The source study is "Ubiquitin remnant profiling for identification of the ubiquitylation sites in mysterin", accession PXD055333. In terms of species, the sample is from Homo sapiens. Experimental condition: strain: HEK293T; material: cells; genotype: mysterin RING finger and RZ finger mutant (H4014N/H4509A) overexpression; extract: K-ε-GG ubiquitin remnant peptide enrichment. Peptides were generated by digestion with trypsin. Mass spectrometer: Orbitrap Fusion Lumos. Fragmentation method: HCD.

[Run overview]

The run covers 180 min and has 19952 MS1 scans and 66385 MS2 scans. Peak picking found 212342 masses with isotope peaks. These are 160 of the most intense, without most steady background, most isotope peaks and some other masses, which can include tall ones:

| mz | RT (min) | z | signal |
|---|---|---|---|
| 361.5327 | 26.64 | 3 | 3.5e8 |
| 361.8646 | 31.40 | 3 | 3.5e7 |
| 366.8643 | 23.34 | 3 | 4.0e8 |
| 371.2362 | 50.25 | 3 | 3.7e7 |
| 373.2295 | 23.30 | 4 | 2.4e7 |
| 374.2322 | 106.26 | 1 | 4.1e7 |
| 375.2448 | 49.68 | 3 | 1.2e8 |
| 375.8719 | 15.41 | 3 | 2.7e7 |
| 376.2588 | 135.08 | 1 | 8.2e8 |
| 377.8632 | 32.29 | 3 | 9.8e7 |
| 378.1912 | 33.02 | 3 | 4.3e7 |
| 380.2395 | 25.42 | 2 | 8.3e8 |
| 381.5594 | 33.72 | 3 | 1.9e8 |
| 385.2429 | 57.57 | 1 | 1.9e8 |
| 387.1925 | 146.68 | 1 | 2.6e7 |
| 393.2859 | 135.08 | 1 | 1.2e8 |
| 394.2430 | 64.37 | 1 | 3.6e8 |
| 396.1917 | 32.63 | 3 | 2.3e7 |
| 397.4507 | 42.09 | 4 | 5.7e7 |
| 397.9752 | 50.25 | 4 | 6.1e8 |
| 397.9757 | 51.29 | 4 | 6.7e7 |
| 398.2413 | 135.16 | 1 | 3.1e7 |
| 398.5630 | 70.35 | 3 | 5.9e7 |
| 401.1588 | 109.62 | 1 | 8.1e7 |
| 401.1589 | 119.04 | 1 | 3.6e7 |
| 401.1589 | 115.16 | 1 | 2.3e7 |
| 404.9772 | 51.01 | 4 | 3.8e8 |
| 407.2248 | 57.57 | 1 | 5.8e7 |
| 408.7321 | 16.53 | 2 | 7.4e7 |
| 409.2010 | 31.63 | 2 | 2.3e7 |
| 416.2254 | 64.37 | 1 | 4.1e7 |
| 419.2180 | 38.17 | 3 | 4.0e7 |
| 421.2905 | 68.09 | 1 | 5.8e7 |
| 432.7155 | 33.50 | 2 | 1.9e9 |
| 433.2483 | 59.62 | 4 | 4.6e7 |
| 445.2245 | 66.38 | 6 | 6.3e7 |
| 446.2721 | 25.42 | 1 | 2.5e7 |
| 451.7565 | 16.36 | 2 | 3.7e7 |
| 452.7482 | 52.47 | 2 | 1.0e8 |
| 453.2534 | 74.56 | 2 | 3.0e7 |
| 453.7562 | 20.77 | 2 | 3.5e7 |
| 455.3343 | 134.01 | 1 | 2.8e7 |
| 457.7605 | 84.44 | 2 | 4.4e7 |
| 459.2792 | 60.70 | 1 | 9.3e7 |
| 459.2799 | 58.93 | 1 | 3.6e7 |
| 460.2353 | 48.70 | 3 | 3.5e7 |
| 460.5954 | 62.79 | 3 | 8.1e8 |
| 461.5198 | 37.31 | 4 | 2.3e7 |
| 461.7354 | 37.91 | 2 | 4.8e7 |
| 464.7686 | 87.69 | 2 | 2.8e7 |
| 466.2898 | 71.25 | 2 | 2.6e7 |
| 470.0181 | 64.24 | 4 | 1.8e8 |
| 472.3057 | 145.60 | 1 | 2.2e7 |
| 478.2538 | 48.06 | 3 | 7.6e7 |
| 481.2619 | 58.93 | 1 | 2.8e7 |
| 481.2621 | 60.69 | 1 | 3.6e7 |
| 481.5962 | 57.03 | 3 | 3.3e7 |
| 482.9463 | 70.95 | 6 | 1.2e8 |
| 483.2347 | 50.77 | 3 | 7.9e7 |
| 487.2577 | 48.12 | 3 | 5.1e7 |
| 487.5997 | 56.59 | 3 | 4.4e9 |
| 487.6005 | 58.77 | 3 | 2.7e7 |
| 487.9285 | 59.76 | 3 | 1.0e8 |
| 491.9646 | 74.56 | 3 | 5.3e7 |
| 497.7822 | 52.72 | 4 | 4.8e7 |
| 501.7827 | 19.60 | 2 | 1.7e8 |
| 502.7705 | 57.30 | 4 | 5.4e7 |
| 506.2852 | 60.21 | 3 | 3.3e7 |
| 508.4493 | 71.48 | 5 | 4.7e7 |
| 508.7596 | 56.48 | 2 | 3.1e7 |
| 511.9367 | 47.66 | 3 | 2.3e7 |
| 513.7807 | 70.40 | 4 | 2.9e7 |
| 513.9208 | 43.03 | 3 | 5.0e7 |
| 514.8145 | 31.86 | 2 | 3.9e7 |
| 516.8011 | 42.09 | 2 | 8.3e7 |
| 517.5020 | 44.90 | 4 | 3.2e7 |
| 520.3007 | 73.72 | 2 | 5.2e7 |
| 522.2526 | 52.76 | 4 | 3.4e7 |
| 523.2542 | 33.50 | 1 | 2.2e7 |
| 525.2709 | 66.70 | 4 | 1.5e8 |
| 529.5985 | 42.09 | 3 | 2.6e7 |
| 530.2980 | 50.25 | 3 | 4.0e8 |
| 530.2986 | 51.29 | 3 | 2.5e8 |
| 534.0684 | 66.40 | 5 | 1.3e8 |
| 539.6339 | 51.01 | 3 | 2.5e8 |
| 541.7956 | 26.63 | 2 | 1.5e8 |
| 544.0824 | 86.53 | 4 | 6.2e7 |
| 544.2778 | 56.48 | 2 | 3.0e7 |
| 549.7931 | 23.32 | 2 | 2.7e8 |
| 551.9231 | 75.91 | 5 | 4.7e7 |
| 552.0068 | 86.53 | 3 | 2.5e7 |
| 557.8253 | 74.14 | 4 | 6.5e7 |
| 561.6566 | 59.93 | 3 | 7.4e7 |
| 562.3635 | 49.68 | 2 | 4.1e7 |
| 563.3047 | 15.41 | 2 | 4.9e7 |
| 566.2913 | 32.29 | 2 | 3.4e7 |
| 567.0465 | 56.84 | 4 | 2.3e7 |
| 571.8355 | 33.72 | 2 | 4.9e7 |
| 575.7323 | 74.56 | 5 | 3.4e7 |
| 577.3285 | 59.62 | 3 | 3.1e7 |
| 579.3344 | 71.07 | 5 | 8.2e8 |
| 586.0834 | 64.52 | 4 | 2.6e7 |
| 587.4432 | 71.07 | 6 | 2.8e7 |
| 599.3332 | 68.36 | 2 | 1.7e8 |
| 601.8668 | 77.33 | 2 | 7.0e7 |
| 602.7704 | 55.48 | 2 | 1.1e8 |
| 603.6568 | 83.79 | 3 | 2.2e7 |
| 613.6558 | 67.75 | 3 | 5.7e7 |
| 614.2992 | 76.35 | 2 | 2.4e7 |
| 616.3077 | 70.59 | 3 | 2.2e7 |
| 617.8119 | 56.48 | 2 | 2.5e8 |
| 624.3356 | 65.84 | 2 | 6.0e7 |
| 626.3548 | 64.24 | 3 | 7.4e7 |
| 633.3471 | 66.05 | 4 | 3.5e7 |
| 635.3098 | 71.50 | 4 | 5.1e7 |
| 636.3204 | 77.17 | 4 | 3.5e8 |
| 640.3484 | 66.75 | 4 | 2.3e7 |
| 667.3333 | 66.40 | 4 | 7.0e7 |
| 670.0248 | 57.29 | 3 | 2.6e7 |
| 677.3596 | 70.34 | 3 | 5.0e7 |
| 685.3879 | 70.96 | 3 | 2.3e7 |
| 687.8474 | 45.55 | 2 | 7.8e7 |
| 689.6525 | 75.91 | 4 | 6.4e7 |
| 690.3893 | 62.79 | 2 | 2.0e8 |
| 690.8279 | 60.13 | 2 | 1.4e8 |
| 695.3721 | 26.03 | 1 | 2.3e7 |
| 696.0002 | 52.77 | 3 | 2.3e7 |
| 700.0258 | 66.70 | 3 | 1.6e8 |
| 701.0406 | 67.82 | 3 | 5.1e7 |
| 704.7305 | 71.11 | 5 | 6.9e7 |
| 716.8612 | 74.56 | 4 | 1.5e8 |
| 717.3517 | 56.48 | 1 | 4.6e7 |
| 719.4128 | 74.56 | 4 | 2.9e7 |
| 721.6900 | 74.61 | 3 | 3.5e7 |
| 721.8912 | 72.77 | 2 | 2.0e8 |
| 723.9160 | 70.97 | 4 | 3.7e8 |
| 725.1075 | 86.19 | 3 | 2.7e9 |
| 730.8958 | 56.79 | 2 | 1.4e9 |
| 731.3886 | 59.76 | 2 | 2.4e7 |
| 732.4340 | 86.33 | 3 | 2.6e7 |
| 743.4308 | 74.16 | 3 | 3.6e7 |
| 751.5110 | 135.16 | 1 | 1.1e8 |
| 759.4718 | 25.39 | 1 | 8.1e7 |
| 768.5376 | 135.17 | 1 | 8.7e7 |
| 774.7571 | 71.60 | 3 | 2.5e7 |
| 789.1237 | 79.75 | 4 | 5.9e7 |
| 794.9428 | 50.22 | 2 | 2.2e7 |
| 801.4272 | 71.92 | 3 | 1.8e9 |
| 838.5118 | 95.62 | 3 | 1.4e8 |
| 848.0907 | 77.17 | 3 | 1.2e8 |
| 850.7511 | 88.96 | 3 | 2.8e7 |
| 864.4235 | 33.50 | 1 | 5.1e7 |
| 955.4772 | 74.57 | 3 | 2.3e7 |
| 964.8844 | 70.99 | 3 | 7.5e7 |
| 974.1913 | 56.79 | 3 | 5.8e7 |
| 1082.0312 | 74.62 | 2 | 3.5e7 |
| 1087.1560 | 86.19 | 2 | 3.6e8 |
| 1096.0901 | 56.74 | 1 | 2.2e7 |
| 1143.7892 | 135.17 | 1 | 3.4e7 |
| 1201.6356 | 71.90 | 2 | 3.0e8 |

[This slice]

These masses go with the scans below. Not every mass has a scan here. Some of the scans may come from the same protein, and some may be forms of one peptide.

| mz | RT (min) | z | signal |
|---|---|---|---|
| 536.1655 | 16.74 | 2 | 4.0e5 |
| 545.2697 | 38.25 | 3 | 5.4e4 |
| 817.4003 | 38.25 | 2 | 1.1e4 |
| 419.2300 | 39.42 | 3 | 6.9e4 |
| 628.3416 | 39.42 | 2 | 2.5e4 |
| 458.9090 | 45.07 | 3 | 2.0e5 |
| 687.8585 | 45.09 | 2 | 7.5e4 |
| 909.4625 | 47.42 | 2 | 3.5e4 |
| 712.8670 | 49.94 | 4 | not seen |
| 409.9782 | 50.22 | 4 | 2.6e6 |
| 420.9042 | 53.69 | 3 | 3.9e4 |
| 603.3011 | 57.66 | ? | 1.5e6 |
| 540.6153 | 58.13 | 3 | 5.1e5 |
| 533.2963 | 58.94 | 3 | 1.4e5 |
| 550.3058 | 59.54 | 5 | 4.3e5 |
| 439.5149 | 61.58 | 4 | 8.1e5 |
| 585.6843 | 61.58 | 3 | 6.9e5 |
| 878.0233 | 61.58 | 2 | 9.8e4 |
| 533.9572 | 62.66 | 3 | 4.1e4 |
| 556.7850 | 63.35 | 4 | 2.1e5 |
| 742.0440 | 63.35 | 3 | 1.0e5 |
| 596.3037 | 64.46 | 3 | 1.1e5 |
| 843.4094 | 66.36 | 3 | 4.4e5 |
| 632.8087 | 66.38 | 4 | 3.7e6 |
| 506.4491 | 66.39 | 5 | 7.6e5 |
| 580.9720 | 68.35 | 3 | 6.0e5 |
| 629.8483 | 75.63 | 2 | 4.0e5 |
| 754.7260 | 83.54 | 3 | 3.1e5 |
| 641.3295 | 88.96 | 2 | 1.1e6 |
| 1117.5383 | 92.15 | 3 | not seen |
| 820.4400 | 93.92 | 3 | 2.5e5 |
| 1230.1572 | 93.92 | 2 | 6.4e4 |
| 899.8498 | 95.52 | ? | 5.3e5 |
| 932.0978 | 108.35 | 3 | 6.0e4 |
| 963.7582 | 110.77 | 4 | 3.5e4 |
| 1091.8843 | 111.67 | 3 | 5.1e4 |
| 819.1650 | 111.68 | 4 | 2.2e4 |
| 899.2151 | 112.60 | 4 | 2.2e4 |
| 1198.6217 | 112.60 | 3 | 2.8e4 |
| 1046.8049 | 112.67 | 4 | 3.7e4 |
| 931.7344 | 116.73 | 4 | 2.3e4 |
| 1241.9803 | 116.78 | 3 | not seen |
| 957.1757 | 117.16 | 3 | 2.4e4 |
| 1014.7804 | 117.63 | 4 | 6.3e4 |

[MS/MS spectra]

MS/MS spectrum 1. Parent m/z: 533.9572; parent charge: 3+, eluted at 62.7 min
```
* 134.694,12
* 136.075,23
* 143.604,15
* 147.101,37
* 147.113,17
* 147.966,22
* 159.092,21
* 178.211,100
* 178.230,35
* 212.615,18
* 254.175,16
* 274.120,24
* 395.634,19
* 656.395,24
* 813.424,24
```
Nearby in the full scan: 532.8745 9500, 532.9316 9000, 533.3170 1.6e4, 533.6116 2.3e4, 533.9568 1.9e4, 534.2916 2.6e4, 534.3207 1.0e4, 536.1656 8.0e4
Peak annotations:
147.113,y1 +K
212.615,y3^2+ +YN
813.424,y5 +FK(+114.04)
656.395,b6
136.075,imm Y
Proposed peptide: KETLLAMFK(+114.04)YNK, 0.75

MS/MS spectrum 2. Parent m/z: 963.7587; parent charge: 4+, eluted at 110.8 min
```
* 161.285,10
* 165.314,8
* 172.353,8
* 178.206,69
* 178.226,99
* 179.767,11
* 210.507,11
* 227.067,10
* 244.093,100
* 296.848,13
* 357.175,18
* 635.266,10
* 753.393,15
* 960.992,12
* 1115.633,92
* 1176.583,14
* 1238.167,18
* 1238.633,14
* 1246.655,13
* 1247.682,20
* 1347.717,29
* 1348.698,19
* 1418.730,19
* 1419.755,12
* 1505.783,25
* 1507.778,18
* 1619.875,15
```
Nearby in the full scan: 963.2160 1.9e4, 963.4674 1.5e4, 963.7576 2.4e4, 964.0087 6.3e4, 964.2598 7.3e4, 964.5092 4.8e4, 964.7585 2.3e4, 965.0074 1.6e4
Peak annotations:
1115.633,y10
1246.655,y11 +M
1347.717,y12 +T
1418.730,y13 +A
1505.783,y14 +S
753.393,y14^2+
244.093,b2 +DQ
357.175,b3 +I
635.266,b5 +YD
227.067,b2-NH3
Proposed peptide: DQIYDIFQK(+114.04)LNSNTQVVLLSATMPSDVLEVTKK, 0.90

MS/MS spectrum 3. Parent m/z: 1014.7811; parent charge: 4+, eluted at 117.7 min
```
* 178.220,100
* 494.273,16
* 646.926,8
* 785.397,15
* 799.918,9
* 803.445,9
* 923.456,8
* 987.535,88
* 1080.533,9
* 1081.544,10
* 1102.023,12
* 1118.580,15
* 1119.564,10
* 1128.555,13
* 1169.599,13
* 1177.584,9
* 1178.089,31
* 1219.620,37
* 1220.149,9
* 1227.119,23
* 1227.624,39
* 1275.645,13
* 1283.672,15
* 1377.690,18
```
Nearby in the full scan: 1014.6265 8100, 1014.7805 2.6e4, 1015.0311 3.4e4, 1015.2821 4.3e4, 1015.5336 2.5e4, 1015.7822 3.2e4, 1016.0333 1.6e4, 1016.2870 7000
Peak annotations:
803.445,y7
987.535,y9 +PS
494.273,y9^2+
1118.580,y10 +M
1219.620,y11 +T
1377.690,y13 +SA
1080.533,b9
1227.624,b10 +F
1177.584,b19^2+
785.397,b19^3+
1227.119,b20^2+ +V
1283.672,b21^2+ +L
1119.564,b18-NH3^2+
1081.544,b9 isotope
Proposed peptide: GFKDQIYDIFQK(+114.04)LNSNTQVVLLSATMPSDVLEVTK, 0.60; GFK(+114.04)DQIYDIFQKLNSNTQVVLLSATMPSDVLEVTK, 0.30
The peaks do not settle the modification site.

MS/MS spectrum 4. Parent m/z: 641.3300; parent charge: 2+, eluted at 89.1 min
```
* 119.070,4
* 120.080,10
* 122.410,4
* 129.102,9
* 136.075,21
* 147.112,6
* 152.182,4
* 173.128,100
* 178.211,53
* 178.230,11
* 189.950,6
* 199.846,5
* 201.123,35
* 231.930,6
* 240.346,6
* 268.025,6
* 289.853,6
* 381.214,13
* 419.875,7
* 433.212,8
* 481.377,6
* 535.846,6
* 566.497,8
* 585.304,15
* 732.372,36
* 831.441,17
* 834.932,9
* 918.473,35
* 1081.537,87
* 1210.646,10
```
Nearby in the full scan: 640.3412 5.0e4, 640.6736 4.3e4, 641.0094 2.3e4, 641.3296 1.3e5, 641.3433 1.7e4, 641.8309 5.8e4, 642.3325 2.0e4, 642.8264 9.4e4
Peak annotations:
147.112,y1 +K
381.214,y3 +SF
585.304,y5 +GF
732.372,y6 +F
831.441,y7 +V
918.473,y8 +S
1081.537,y9 +Y
201.123,b2 +TV
129.102,y1-H2O
433.212,b4-H2O
173.128,a2
120.080,imm F
136.075,imm Y
Proposed peptide: TVYSVFGFSFK, 0.99

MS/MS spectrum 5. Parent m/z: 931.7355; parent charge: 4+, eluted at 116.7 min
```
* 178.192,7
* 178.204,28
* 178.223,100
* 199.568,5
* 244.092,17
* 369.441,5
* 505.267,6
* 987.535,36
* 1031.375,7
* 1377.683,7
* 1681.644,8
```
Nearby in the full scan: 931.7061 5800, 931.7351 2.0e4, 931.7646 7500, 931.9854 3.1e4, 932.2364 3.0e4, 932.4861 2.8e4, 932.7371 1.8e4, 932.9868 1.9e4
Compared with scan 2, this peptide measures about 128.09 Da lighter. Recurring here: that scan's b2. Shifted by that mass: scan 2's y10 to 987.535 (y9 here), y14 to 1377.683 (y13 here).
Peak annotations:
987.535,y9
1377.683,y13
244.092,b2 +DQ
505.267,int. IYDI
Proposed peptide: DQIYDIFQK(+114.04)LNSNTQVVLLSATMPSDVLEVTK, 0.60

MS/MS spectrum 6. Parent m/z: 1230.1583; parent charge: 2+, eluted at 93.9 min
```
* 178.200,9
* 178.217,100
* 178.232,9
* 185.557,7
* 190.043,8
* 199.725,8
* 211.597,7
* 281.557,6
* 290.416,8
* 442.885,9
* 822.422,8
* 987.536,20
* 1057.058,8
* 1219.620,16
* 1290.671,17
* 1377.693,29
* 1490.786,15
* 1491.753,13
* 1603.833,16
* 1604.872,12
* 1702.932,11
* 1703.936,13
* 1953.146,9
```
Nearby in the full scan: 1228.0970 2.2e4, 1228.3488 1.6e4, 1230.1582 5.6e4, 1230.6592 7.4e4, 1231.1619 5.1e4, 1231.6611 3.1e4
Peak annotations:
987.536,y9
1219.620,y11 +TM
1290.671,y12 +A
1377.693,y13 +S
1490.786,y14 +L
1603.833,y15 +L
1702.932,y16 +V
1703.936,y16 isotope
Proposed peptide: LNSNTQVVLLSATMPSDVLEVTK, 0.90

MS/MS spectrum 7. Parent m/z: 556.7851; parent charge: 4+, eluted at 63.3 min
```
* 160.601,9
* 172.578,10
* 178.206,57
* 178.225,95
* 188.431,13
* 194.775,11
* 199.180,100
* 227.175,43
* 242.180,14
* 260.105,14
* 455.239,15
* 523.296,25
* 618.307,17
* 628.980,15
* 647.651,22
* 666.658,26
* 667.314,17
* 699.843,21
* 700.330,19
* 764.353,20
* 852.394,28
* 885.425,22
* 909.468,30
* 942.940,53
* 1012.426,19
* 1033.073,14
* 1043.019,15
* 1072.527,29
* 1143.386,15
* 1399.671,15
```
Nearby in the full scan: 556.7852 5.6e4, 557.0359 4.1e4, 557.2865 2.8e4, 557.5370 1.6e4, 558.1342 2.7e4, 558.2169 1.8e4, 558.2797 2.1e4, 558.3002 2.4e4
Peak annotations:
909.468,y7
455.239,y7^2+
1072.527,y8 +Y
618.307,y9^2+ +Y
699.843,y10^2+ +Y
764.353,y11^2+ +E
885.425,y12^2+ +K(+114.04)
942.940,y13^2+ +D
666.658,y14^3+ +I
227.175,b2 +II
1399.671,b10-NH3
199.180,a2
Proposed peptide: IIIDK(+114.04)EYYYTKEEQFK, 0.99

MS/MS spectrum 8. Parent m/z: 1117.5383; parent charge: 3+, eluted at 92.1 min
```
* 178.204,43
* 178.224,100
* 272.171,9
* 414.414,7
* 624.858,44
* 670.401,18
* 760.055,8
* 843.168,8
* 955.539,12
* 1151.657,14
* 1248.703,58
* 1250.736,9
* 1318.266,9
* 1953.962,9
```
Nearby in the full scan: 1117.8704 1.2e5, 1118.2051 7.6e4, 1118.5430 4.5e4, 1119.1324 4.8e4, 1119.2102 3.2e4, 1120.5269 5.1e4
Peak annotations:
272.171,y2 +PR
670.401,y5 +GK(+114.04)V
955.539,y8 +AVD
1151.657,y10 +PV
1248.703,y11 +P
624.858,y11^2+
Proposed peptide: EENDLGLFGYWQTEEYQPPVAVDGK(+114.04)VPR, 0.60

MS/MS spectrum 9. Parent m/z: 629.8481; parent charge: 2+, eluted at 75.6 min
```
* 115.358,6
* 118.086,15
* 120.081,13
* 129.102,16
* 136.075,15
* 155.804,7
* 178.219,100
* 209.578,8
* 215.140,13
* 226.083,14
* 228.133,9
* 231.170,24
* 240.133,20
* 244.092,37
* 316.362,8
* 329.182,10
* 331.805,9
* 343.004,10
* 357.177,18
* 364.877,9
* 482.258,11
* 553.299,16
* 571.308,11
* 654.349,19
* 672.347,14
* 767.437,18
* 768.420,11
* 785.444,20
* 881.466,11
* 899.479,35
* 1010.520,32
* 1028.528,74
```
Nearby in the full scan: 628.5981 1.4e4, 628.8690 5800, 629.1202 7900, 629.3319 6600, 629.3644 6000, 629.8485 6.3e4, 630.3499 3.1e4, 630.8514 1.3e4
Peak annotations:
118.086,y1 +V
231.170,y2 +L
571.308,b5
672.347,b6 +T
785.444,b7 +I
899.479,b8 +N
1028.528,b9 +E
240.133,b2-H2O
482.258,b4-H2O
553.299,b5-H2O
654.349,b6-H2O
767.437,b7-H2O
768.420,b7-NH3
881.466,b8-H2O
1010.520,b9-H2O
215.140,int. TI
226.083,int. NE-H2O
228.133,int. IN
244.092,int. NE
329.182,int. TIN
357.177,int. INE
Proposed peptide: EKLEATINELV, 0.99

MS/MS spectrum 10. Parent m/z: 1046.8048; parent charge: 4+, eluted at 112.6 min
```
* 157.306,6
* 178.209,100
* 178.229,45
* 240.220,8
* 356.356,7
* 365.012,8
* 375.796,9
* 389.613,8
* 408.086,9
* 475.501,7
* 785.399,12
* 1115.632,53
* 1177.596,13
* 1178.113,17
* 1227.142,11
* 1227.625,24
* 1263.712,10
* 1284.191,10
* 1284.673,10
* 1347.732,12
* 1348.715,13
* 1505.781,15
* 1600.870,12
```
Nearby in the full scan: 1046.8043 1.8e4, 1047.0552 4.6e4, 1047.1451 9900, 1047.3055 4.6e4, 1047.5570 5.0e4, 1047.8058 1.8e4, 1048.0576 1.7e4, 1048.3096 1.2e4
Peak annotations:
1115.632,y10
1347.732,y12 +TM
1505.781,y14 +SA
1177.596,b19^2+
785.399,b19^3+
1227.142,b20^2+ +V
1600.870,y15-H2O
Proposed peptide: GFK(+114.04)DQIYDIFQKLNSNTQVVLLSATMPSDVLEVTKK, 0.45; GFKDQIYDIFQK(+114.04)LNSNTQVVLLSATMPSDVLEVTKK, 0.15
The peaks do not settle the modification site.

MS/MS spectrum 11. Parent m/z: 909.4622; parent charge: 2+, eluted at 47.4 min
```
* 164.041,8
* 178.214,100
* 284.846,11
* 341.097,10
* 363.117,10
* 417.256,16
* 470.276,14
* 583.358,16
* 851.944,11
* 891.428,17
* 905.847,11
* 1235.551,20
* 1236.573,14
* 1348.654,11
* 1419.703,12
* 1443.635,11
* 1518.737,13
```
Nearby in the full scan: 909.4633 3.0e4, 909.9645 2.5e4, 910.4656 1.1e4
Peak annotations:
417.256,y2 +K(+114.04)R
891.428,y6
1235.551,y9 +NMV
1348.654,y10 +I
1419.703,y11 +A
1518.737,y12 +V
470.276,b4
583.358,b5 +I
Proposed peptide: K(+114.04)GVAINMVTEEDK(+114.04)R, 0.40

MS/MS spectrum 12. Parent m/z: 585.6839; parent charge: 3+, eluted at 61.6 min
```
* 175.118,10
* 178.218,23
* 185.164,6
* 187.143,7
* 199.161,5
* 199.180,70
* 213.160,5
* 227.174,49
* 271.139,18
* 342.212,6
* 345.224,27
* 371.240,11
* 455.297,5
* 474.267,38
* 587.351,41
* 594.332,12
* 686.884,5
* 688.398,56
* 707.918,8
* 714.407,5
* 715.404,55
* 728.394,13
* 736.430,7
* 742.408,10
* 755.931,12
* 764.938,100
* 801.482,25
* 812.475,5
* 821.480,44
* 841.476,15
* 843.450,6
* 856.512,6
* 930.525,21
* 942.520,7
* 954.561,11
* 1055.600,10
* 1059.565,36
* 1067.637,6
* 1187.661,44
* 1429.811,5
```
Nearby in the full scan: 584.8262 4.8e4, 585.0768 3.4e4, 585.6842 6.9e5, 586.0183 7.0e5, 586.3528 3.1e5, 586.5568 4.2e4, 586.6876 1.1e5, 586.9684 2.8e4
Peak annotations:
175.118,y1 +R
345.224,y3 +GI
474.267,y4 +E
587.351,y5 +L
688.398,y6 +T
801.482,y7 +L
930.525,y8 +E
1059.565,y9 +E
1187.661,y10 +K
594.332,y10^2+
1429.811,y11 +K(+114.04)
715.404,y11^2+
764.938,y12^2+ +V
821.480,y13^2+ +L
227.174,b2 +IL
954.561,b7
1067.637,b8 +L
755.931,y12-H2O^2+
812.475,y13-H2O^2+
199.180,a2
185.164,int. LV-CO
213.160,int. LV
342.212,int. VK(+114.04)
371.240,int. K(+114.04)K
455.297,int. LVK(+114.04)
Proposed peptide: ILVK(+114.04)KEELTLEGIR, 0.98

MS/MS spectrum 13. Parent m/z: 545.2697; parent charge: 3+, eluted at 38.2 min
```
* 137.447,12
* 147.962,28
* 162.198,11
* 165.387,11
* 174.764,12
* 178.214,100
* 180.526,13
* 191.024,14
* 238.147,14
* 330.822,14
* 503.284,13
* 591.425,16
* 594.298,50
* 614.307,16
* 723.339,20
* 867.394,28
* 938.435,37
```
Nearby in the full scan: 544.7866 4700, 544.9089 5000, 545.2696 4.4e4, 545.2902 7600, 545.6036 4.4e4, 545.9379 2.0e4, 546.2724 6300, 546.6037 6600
Peak annotations:
594.298,y5
723.339,y6 +E
867.394,y8 +GS
938.435,y9 +A
Proposed peptide: EK(+114.04)QPVAGSEGAQYR, 0.90

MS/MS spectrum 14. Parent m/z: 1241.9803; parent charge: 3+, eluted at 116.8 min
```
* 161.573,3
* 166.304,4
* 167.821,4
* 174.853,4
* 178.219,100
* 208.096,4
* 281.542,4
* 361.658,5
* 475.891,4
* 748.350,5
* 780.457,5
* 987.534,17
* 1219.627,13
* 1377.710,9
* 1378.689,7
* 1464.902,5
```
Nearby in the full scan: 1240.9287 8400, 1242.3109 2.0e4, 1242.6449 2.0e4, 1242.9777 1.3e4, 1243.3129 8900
Relative to scan 2, the neutral mass is about 128.09 Da lighter. Moved by the same mass: that scan's y10 to 987.534 (y9 here), y12 to 1219.627 (y11 here), y14 to 1377.710 (y13 here).
Peak annotations:
987.534,y9
1219.627,y11 +TM
1377.710,y13 +SA
748.350,b6
1378.689,b10
Proposed peptide: DQIYDIFQK(+114.04)LNSNTQVVLLSATMPSDVLEVTK, 0.60

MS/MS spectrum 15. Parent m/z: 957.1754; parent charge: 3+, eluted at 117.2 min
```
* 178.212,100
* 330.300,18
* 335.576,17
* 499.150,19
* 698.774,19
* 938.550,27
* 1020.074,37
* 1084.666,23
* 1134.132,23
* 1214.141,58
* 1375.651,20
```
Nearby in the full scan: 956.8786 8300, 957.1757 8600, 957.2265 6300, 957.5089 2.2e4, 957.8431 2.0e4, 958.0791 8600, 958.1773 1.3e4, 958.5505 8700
Peak annotations:
938.550,y16^2+
1020.074,y17^2+ +Y
1134.132,y19^2+ +DL
1214.141,y20^2+ +C(+57.02)
Proposed peptide: LDTLC(+57.02)DLYETLTITQAVIFINTRR, 0.30; LDTLC(+57.02)DLYETLTITQAVIFLNTRR, 0.30
I/L variants: identical fragment masses.

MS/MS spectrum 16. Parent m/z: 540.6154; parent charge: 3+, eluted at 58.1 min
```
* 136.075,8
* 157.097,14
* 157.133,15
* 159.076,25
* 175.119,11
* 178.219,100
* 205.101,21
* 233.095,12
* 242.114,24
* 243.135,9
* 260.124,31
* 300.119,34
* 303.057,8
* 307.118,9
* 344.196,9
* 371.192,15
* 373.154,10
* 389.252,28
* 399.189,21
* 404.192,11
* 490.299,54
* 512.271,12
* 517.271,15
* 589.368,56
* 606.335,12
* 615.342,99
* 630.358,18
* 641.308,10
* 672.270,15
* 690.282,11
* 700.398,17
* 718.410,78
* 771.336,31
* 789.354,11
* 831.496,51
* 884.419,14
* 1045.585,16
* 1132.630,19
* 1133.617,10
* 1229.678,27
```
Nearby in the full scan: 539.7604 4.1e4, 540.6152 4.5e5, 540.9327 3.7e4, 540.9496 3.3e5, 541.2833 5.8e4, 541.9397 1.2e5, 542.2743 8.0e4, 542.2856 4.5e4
Peak annotations:
389.252,y2 +K(+114.04)K
490.299,y3 +T
589.368,y4 +V
718.410,y5 +E
831.496,y6 +L
1045.585,y8 +DV
1132.630,y9 +S
1229.678,y10 +P
615.342,y10^2+
159.076,b2 +SA
260.124,b3 +T
690.282,b7
789.354,b8 +V
700.398,y5-H2O
606.335,y10-H2O^2+
242.114,b3-H2O
373.154,b4-H2O
672.270,b7-H2O
771.336,b8-H2O
884.419,b9-H2O
205.101,int. TM-CO
233.095,int. TM
243.135,int. LE
300.119,int. PSD
344.196,int. TK(+114.04)
399.189,int. PSDV
512.271,int. PSDVL
Proposed peptide: SATMPSDVLEVTK(+114.04)K, 0.95

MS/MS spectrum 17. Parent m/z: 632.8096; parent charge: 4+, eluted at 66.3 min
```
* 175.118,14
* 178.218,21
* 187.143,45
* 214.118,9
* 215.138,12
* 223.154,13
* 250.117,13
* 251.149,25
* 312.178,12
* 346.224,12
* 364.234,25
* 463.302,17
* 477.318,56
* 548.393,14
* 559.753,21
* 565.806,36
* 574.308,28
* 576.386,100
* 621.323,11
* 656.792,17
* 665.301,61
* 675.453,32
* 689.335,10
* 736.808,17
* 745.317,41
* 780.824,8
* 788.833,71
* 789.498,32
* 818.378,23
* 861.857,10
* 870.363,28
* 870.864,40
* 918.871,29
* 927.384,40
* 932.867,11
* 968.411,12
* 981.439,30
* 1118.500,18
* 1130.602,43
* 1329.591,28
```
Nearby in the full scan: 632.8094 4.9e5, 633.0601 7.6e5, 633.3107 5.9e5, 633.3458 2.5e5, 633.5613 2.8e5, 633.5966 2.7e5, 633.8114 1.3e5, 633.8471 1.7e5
Peak annotations:
175.118,y1 +R
312.178,y2 +H
574.308,y4 +YV
689.335,y5 +D
818.378,y6 +E
981.439,y7 +Y
1118.500,y8 +H
559.753,y8^2+
1329.591,y10 +PN
665.301,y10^2+
745.317,y11^2+ +C(+57.02)
788.833,y12^2+ +S
870.363,y13^2+ +Y
927.384,y14^2+ +N
251.149,b2 +HL
364.234,b3 +I
477.318,b4 +L
576.386,b5 +V
675.453,b6 +V
789.498,b7 +N
656.792,y10-NH3^2+
736.808,y11-NH3^2+
861.857,y13-NH3^2+
918.871,y14-NH3^2+
968.411,y15-NH3^2+
346.224,b3-H2O
223.154,a2
548.393,a5
214.118,int. VN
870.864,y13^2+ isotope
Proposed peptide: HLILVVNYSC(+57.02)PNHYEDYVHR, 0.99

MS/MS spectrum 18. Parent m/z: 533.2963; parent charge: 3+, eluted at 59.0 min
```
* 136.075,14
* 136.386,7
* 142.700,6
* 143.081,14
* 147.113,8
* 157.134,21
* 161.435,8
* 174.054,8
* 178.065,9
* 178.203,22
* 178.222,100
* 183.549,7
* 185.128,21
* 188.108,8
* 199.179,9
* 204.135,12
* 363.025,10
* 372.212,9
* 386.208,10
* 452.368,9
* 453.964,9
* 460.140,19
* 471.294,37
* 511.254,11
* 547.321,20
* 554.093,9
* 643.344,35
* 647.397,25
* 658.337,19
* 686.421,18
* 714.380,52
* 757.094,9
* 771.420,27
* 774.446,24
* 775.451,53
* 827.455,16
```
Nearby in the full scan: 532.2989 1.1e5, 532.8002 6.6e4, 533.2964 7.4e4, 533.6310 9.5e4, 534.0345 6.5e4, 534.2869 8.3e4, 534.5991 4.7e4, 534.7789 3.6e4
Peak annotations:
147.113,y1 +K
204.135,y2 +G
471.294,y5 +PAV
643.344,y7 +GD
714.380,y8 +A
827.455,y9 +L
185.128,b2 +LA
658.337,b5 +AK(+114.04)C(+57.02)
771.420,b6 +I
386.208,b6^2+
157.134,a2
Proposed peptide: LAAK(+114.04)C(+57.02)ILAGDPAVGK, 0.99

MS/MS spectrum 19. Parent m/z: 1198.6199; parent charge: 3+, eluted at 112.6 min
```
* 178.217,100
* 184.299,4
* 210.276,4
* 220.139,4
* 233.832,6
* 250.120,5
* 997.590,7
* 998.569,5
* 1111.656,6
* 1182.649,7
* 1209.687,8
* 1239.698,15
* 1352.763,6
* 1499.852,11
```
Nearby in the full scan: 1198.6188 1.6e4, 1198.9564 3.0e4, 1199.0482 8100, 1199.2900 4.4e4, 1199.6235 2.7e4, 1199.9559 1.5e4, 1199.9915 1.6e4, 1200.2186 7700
Peak annotations:
997.590,y9
1111.656,y10 +N
1239.698,y12 +GA
1352.763,y13 +I
1499.852,y14 +F
250.120,a2
Proposed peptide: NYIQSLTQMPK(+114.04)MNFANVFIGANPLAVDLLEK, 0.60

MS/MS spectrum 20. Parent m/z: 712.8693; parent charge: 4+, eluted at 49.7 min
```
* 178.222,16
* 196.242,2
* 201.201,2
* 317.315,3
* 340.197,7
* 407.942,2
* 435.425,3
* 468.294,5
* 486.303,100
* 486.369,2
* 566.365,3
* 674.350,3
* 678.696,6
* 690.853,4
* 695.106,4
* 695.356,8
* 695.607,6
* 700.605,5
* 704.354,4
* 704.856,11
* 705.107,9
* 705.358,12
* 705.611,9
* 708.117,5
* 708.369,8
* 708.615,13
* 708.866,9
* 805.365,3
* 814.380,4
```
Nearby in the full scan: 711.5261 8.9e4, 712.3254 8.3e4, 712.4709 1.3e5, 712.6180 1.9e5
Peak annotations: no assignments
Proposed peptide: unknown

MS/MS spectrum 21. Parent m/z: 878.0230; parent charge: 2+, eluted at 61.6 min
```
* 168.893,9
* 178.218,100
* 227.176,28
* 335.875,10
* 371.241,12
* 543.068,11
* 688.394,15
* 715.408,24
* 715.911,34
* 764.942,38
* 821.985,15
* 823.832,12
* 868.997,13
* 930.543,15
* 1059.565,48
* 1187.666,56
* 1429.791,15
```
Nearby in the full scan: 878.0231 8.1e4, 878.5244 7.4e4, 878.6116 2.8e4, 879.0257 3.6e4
The same neutral mass as scan 12, in a different charge state and at about the same time. Recurring here: that scan's b2, y6, y8, y9, y10, y11, y11^2+ and y12^2+.
Peak annotations:
688.394,y6
930.543,y8 +EL
1059.565,y9 +E
1187.666,y10 +K
1429.791,y11 +K(+114.04)
715.408,y11^2+
764.942,y12^2+ +V
227.176,b2 +IL
371.241,int. K(+114.04)K
715.911,y11^2+ isotope
Proposed peptide: ILVK(+114.04)KEELTLEGIR, 0.90

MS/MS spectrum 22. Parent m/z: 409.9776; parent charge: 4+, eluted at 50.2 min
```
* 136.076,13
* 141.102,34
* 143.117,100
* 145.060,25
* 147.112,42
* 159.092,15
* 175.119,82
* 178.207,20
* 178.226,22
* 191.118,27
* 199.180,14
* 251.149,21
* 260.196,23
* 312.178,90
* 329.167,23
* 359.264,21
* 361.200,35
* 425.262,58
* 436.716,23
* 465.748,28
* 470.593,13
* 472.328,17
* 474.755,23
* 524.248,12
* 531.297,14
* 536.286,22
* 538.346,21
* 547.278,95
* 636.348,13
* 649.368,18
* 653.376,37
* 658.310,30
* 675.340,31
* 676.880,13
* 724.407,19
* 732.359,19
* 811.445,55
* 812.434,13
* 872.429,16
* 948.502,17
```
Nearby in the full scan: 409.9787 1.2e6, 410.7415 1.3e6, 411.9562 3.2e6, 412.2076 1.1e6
Peak annotations:
175.119,y1 +R
312.178,y2 +H
425.262,y3 +I
538.346,y4 +I
653.376,y5 +D
724.407,y6 +A
811.445,y7 +S
948.502,y8 +H
474.755,y8^2+
531.297,y9^2+ +I
636.348,y5-NH3
465.748,y8-H2O^2+
143.117,a2
251.149,int. IH
136.076,imm Y
Proposed peptide: GLK(+114.04)YIHSADIIHR, 0.99

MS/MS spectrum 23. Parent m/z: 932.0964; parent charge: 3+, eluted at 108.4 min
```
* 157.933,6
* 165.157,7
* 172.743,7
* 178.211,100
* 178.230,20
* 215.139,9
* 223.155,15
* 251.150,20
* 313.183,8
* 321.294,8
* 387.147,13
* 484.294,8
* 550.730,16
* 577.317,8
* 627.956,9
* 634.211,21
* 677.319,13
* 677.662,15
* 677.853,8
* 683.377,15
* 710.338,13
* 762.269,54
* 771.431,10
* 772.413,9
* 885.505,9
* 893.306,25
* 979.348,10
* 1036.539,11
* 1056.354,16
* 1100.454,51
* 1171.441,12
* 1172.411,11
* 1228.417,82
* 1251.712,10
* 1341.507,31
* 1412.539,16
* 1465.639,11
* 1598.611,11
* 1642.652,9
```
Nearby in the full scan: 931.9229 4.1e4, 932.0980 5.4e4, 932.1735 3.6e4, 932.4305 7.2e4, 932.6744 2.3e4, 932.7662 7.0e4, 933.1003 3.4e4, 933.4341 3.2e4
Peak annotations:
387.147,y3 +HAC(+57.02)
634.211,y5 +SC(+57.02)
762.269,y7 +GA
893.306,y8 +M
1228.417,y11 +GDY
1341.507,y12 +L
1412.539,y13 +A
1642.652,y15 +VM
683.377,b6
1251.712,b10
1036.539,b8-NH3
215.139,a2
Proposed peptide: ELAQQIQK(+114.04)VVMALGDYMGASC(+57.02)HAC(+57.02), 0.90

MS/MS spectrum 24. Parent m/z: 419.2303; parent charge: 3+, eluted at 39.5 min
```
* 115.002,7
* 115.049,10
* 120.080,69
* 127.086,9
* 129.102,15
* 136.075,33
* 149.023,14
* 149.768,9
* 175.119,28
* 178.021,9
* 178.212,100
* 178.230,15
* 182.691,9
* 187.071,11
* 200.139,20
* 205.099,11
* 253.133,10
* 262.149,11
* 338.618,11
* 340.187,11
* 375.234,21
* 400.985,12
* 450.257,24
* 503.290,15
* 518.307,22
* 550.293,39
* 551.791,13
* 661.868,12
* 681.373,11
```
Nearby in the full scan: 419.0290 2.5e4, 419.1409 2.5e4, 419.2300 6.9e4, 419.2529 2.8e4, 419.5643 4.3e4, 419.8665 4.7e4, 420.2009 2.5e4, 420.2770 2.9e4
Peak annotations:
175.119,y1 +R
262.149,y2 +S
375.234,y3 +I
503.290,y4 +Q
450.257,y7^2+ +PGK(+114.04)
200.139,a2
340.187,int. LEP
Proposed peptide: NLEPGK(+114.04)QISR, 0.99

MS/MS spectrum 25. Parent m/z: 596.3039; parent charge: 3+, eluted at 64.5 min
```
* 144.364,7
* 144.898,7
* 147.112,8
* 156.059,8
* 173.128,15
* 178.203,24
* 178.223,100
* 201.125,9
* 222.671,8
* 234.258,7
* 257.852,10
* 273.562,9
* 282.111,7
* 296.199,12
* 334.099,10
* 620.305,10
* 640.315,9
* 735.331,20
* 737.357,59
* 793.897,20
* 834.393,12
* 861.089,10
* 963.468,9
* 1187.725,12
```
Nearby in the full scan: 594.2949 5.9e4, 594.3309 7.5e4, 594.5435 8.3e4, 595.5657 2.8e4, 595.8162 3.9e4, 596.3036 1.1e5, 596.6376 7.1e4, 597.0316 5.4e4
Peak annotations:
147.112,y1 +K
620.305,y5
735.331,y6 +D
834.393,y7 +V
737.357,y12^2+
793.897,y13^2+ +L
201.125,b2 +VT
296.199,b3-H2O
173.128,a2
Proposed peptide: VTLPDGK(+114.04)QVDAESWK, 0.90

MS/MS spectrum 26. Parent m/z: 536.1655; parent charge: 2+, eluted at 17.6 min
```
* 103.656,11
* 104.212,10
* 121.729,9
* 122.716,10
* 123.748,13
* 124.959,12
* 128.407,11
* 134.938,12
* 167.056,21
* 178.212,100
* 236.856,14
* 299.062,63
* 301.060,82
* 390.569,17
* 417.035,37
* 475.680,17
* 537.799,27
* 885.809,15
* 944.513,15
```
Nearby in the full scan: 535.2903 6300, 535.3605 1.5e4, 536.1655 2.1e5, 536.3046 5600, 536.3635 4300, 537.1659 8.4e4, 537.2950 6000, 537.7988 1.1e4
Peak annotations: no assignments
Proposed peptide: unidentified

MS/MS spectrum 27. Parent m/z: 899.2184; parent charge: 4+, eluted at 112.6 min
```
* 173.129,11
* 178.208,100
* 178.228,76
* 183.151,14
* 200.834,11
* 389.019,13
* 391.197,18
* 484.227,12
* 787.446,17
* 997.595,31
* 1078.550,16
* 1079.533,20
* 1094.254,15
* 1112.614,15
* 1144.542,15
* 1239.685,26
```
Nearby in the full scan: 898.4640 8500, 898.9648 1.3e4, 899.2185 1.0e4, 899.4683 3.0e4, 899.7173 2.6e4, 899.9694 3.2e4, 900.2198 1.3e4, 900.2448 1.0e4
Peak annotations:
787.446,y7
997.595,y9 +PL
1239.685,y12 +GAN
391.197,b3 +NYI
1079.533,b9
Proposed peptide: NYIQSLTQMPK(+114.04)MNFANVFIGANPLAVDLLEK, 0.60

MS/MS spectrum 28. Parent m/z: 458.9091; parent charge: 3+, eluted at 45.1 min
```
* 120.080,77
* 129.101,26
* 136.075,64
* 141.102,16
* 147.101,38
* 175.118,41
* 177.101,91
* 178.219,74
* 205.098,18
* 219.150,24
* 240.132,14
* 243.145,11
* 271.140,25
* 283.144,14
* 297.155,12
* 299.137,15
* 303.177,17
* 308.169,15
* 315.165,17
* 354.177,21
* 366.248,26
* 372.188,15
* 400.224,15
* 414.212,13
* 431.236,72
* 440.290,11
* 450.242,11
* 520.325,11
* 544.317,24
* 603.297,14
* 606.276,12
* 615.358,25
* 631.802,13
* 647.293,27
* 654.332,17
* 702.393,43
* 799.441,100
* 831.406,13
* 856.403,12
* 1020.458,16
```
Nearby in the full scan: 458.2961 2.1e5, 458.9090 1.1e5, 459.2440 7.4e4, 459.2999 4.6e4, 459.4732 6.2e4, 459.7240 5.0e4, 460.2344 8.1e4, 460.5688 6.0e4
Peak annotations:
175.118,y1 +R
303.177,y2 +Q
431.236,y3 +Q
544.317,y4 +I
615.358,y5 +A
702.393,y6 +S
799.441,y7 +P
400.224,y7^2+
205.098,b2 +GF
831.406,b7
414.212,y3-NH3
177.101,a2
354.177,int. EK(+114.04)-H2O
372.188,int. EK(+114.04)
120.080,imm F
Proposed peptide: GFEK(+114.04)PSAIQQR, 0.99

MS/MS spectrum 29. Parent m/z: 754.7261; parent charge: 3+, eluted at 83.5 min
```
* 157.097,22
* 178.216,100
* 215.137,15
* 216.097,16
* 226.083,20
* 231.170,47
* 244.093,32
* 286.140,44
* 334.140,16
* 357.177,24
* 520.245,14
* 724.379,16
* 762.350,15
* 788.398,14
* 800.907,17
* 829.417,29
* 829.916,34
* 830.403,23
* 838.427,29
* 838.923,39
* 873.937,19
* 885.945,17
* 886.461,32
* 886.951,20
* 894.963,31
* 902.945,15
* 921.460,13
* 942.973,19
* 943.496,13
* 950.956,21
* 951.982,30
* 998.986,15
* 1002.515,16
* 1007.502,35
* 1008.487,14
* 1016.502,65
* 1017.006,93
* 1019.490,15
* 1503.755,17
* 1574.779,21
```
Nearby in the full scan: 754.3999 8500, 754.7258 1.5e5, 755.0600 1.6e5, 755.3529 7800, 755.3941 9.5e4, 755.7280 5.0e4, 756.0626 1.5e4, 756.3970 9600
Peak annotations:
231.170,y2 +LV
157.097,b2 +VG
286.140,b3 +E
520.245,b5 +FS
762.350,b8 +GAN
1019.490,b10 +KE
1503.755,b13 +K(+114.04)LE
1574.779,b14 +A
838.427,b15^2+ +T
894.963,b16^2+ +I
951.982,b17^2+ +N
1016.502,b18^2+ +E
829.417,b15-H2O^2+
829.916,b15-NH3^2+
885.945,b16-H2O^2+
886.461,b16-NH3^2+
942.973,b17-H2O^2+
1007.502,b18-H2O^2+
215.137,int. TI
216.097,int. SGA
226.083,int. NE-H2O
244.093,int. NE
334.140,int. GEF
357.177,int. INE
838.923,b15^2+ isotope
1017.006,b18^2+ isotope
Proposed peptide: VGEFSGANKEK(+114.04)LEATINELV, 0.75; VGEFSGANK(+114.04)EKLEATINELV, 0.25
The peaks do not settle the modification site.

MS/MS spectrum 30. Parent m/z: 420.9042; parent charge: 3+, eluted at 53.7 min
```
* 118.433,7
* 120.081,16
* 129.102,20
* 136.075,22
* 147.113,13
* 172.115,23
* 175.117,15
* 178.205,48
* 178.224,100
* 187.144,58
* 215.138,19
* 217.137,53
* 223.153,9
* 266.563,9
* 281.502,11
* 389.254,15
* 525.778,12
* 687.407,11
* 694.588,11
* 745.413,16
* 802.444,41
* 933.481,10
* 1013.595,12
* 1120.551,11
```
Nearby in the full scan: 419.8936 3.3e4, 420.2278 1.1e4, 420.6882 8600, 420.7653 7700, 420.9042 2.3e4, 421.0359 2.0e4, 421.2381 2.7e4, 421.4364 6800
Peak annotations:
147.113,y1 +K
802.444,y7
933.481,y8 +M
129.102,b2^2+ +KK
Proposed peptide: KKAMENIGELK, 0.75

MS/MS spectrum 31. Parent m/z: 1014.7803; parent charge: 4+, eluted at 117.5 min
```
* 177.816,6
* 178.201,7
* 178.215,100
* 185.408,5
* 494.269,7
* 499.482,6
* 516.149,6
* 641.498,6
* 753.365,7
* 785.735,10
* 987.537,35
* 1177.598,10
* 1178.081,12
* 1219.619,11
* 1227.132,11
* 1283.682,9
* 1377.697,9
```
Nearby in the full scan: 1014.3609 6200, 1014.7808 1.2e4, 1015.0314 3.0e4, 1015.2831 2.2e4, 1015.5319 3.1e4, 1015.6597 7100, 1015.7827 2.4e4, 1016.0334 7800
Peak annotations:
987.537,y9
494.269,y9^2+
1219.619,y11 +TM
1377.697,y13 +SA
1177.598,b19^2+
1227.132,b20^2+ +V
1283.682,b21^2+ +L
Proposed peptide: GFK(+114.04)DQIYDIFQKLNSNTQVVLLSATMPSDVLEVTK, 0.40; GFKDQIYDIFQK(+114.04)LNSNTQVVLLSATMPSDVLEVTK, 0.20
The peaks do not settle the modification site.

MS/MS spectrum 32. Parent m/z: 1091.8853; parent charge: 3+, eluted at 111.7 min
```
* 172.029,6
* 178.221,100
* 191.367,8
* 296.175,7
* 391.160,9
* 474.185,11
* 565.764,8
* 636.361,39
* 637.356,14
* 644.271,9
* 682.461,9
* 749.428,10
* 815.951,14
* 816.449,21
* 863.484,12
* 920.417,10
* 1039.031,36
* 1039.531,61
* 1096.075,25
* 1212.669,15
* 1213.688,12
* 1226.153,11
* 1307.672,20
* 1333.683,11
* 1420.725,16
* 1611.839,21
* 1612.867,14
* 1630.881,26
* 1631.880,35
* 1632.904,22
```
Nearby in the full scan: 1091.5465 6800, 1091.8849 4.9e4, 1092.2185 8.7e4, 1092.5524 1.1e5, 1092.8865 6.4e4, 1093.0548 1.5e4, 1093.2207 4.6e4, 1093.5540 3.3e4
Peak annotations:
636.361,y5
749.428,y6 +L
863.484,y7 +N
1420.725,y12
1630.881,y14 +PI
815.951,y14^2+
1039.031,y18^2+
391.160,b3 +NEF
644.271,b6-NH3
920.417,b8-NH3
816.449,y14^2+ isotope
1039.531,y18^2+ isotope
1631.880,y14 isotope
Proposed peptide: NEFGNVYLFLPSMMPIGC(+57.02)VQLNLPNLHR, 0.90

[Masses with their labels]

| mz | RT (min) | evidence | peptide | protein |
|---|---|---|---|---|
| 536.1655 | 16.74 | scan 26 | no label | - |
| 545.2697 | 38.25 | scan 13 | EK(+114.04)QPVAGSEGAQYR | TES |
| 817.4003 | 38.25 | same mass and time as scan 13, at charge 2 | EK(+114.04)QPVAGSEGAQYR | TES |
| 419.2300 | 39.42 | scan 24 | NLEPGK(+114.04)QISR | DAXX |
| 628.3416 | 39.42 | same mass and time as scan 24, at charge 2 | NLEPGK(+114.04)QISR | DAXX |
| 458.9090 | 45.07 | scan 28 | GFEK(+114.04)PSAIQQR | EIF4A1 (or a close relative) |
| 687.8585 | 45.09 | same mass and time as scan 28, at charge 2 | GFEK(+114.04)PSAIQQR | EIF4A1 (or a close relative) |
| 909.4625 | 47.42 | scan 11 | K(+114.04)GVAINMVTEEDK(+114.04)R (only a guess) | EIF4A1, if the peptide is right |
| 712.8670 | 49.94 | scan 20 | no label | - |
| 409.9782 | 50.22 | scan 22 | GLK(+114.04)YIHSADIIHR | MAPK14 |
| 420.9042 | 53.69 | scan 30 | KKAMENIGELK (uncertain) | DDX46, if the peptide is right |
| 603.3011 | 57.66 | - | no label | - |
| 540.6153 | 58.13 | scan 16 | SATMPSDVLEVTK(+114.04)K | EIF4A1 |
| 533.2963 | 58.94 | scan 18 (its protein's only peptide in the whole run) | LAAK(+114.04)C(+57.02)ILAGDPAVGK | IFT27 (rests on one peptide) |
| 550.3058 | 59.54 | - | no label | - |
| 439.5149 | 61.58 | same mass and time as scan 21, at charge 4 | ILVK(+114.04)KEELTLEGIR | EIF4A1 |
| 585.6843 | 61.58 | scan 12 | ILVK(+114.04)KEELTLEGIR | EIF4A1 |
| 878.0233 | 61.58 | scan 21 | ILVK(+114.04)KEELTLEGIR | EIF4A1 |
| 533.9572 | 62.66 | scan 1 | KETLLAMFK(+114.04)YNK (uncertain) | TARS1, if the peptide is right |
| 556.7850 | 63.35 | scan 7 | IIIDK(+114.04)EYYYTKEEQFK | COPS6 |
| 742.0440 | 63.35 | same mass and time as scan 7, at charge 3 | IIIDK(+114.04)EYYYTKEEQFK | COPS6 |
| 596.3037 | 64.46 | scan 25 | VTLPDGK(+114.04)QVDAESWK | TARS1 |
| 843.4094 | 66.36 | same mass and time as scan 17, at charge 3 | HLILVVNYSC(+57.02)PNHYEDYVHR | DDX46 |
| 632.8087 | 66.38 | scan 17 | HLILVVNYSC(+57.02)PNHYEDYVHR | DDX46 |
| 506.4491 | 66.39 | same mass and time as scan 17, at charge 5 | HLILVVNYSC(+57.02)PNHYEDYVHR | DDX46 |
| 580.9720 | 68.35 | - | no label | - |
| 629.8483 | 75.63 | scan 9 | EKLEATINELV | TXN |
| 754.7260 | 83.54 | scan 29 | VGEFSGANKEK(+114.04)LEATINELV (site uncertain) | TXN |
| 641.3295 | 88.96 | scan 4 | TVYSVFGFSFK | TARS1 |
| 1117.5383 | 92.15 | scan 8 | EENDLGLFGYWQTEEYQPPVAVDGK(+114.04)VPR (uncertain) | XPC, if the peptide is right |
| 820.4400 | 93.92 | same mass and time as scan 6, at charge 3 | LNSNTQVVLLSATMPSDVLEVTK | EIF4A1 |
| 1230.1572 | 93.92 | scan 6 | LNSNTQVVLLSATMPSDVLEVTK | EIF4A1 |
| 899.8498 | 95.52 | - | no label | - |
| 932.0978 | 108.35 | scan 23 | ELAQQIQK(+114.04)VVMALGDYMGASC(+57.02)HAC(+57.02) | EIF4A1 |
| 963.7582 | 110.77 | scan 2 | DQIYDIFQK(+114.04)LNSNTQVVLLSATMPSDVLEVTKK | EIF4A1 |
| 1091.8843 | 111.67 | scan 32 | NEFGNVYLFLPSMMPIGC(+57.02)VQLNLPNLHR | XPC |
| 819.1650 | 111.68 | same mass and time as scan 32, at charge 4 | NEFGNVYLFLPSMMPIGC(+57.02)VQLNLPNLHR | XPC |
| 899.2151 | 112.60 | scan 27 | NYIQSLTQMPK(+114.04)MNFANVFIGANPLAVDLLEK (uncertain) | MAPK14, if the peptide is right |
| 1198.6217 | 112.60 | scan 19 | NYIQSLTQMPK(+114.04)MNFANVFIGANPLAVDLLEK (uncertain) | MAPK14, if the peptide is right |
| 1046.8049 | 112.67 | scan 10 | GFK(+114.04)DQIYDIFQKLNSNTQVVLLSATMPSDVLEVTKK (only a guess) | EIF4A1, if the peptide is right |
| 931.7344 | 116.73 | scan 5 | DQIYDIFQK(+114.04)LNSNTQVVLLSATMPSDVLEVTK (uncertain) | EIF4A1, if the peptide is right |
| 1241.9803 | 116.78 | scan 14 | DQIYDIFQK(+114.04)LNSNTQVVLLSATMPSDVLEVTK (uncertain) | EIF4A1, if the peptide is right |
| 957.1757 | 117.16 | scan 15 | LDTLC(+57.02)DLYETLTITQAVIFINTRR (only a guess) | EIF4A1 (or a close relative), if the peptide is right |
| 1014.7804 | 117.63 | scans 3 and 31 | GFKDQIYDIFQK(+114.04)LNSNTQVVLLSATMPSDVLEVTK (site uncertain) | EIF4A1 |

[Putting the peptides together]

- Scans 2, 3, 6, 12, 16, 21, 23 and 28: 7 peptides of Eukaryotic initiation factor 4A-I (EIF4A1, P60842). These scans cover residues 51-61, 111-134, 191-226 and 234-247 of its 406 residues. 1 of the peptides could also come from a close relative. Scans 5, 10, 11, 14, 15 and 31 may belong here too.
- Scans 4 and 25: 2 peptides of Threonine--tRNA ligase 1, cytoplasmic (TARS1, P26639). These scans cover residues 85-99 and 485-495 of its 723 residues. Scan 1 may belong here too.
- Scans 9 and 29: 2 peptides of Thioredoxin (TXN, P10599). These scans cover residues 86-105 of its 105 residues.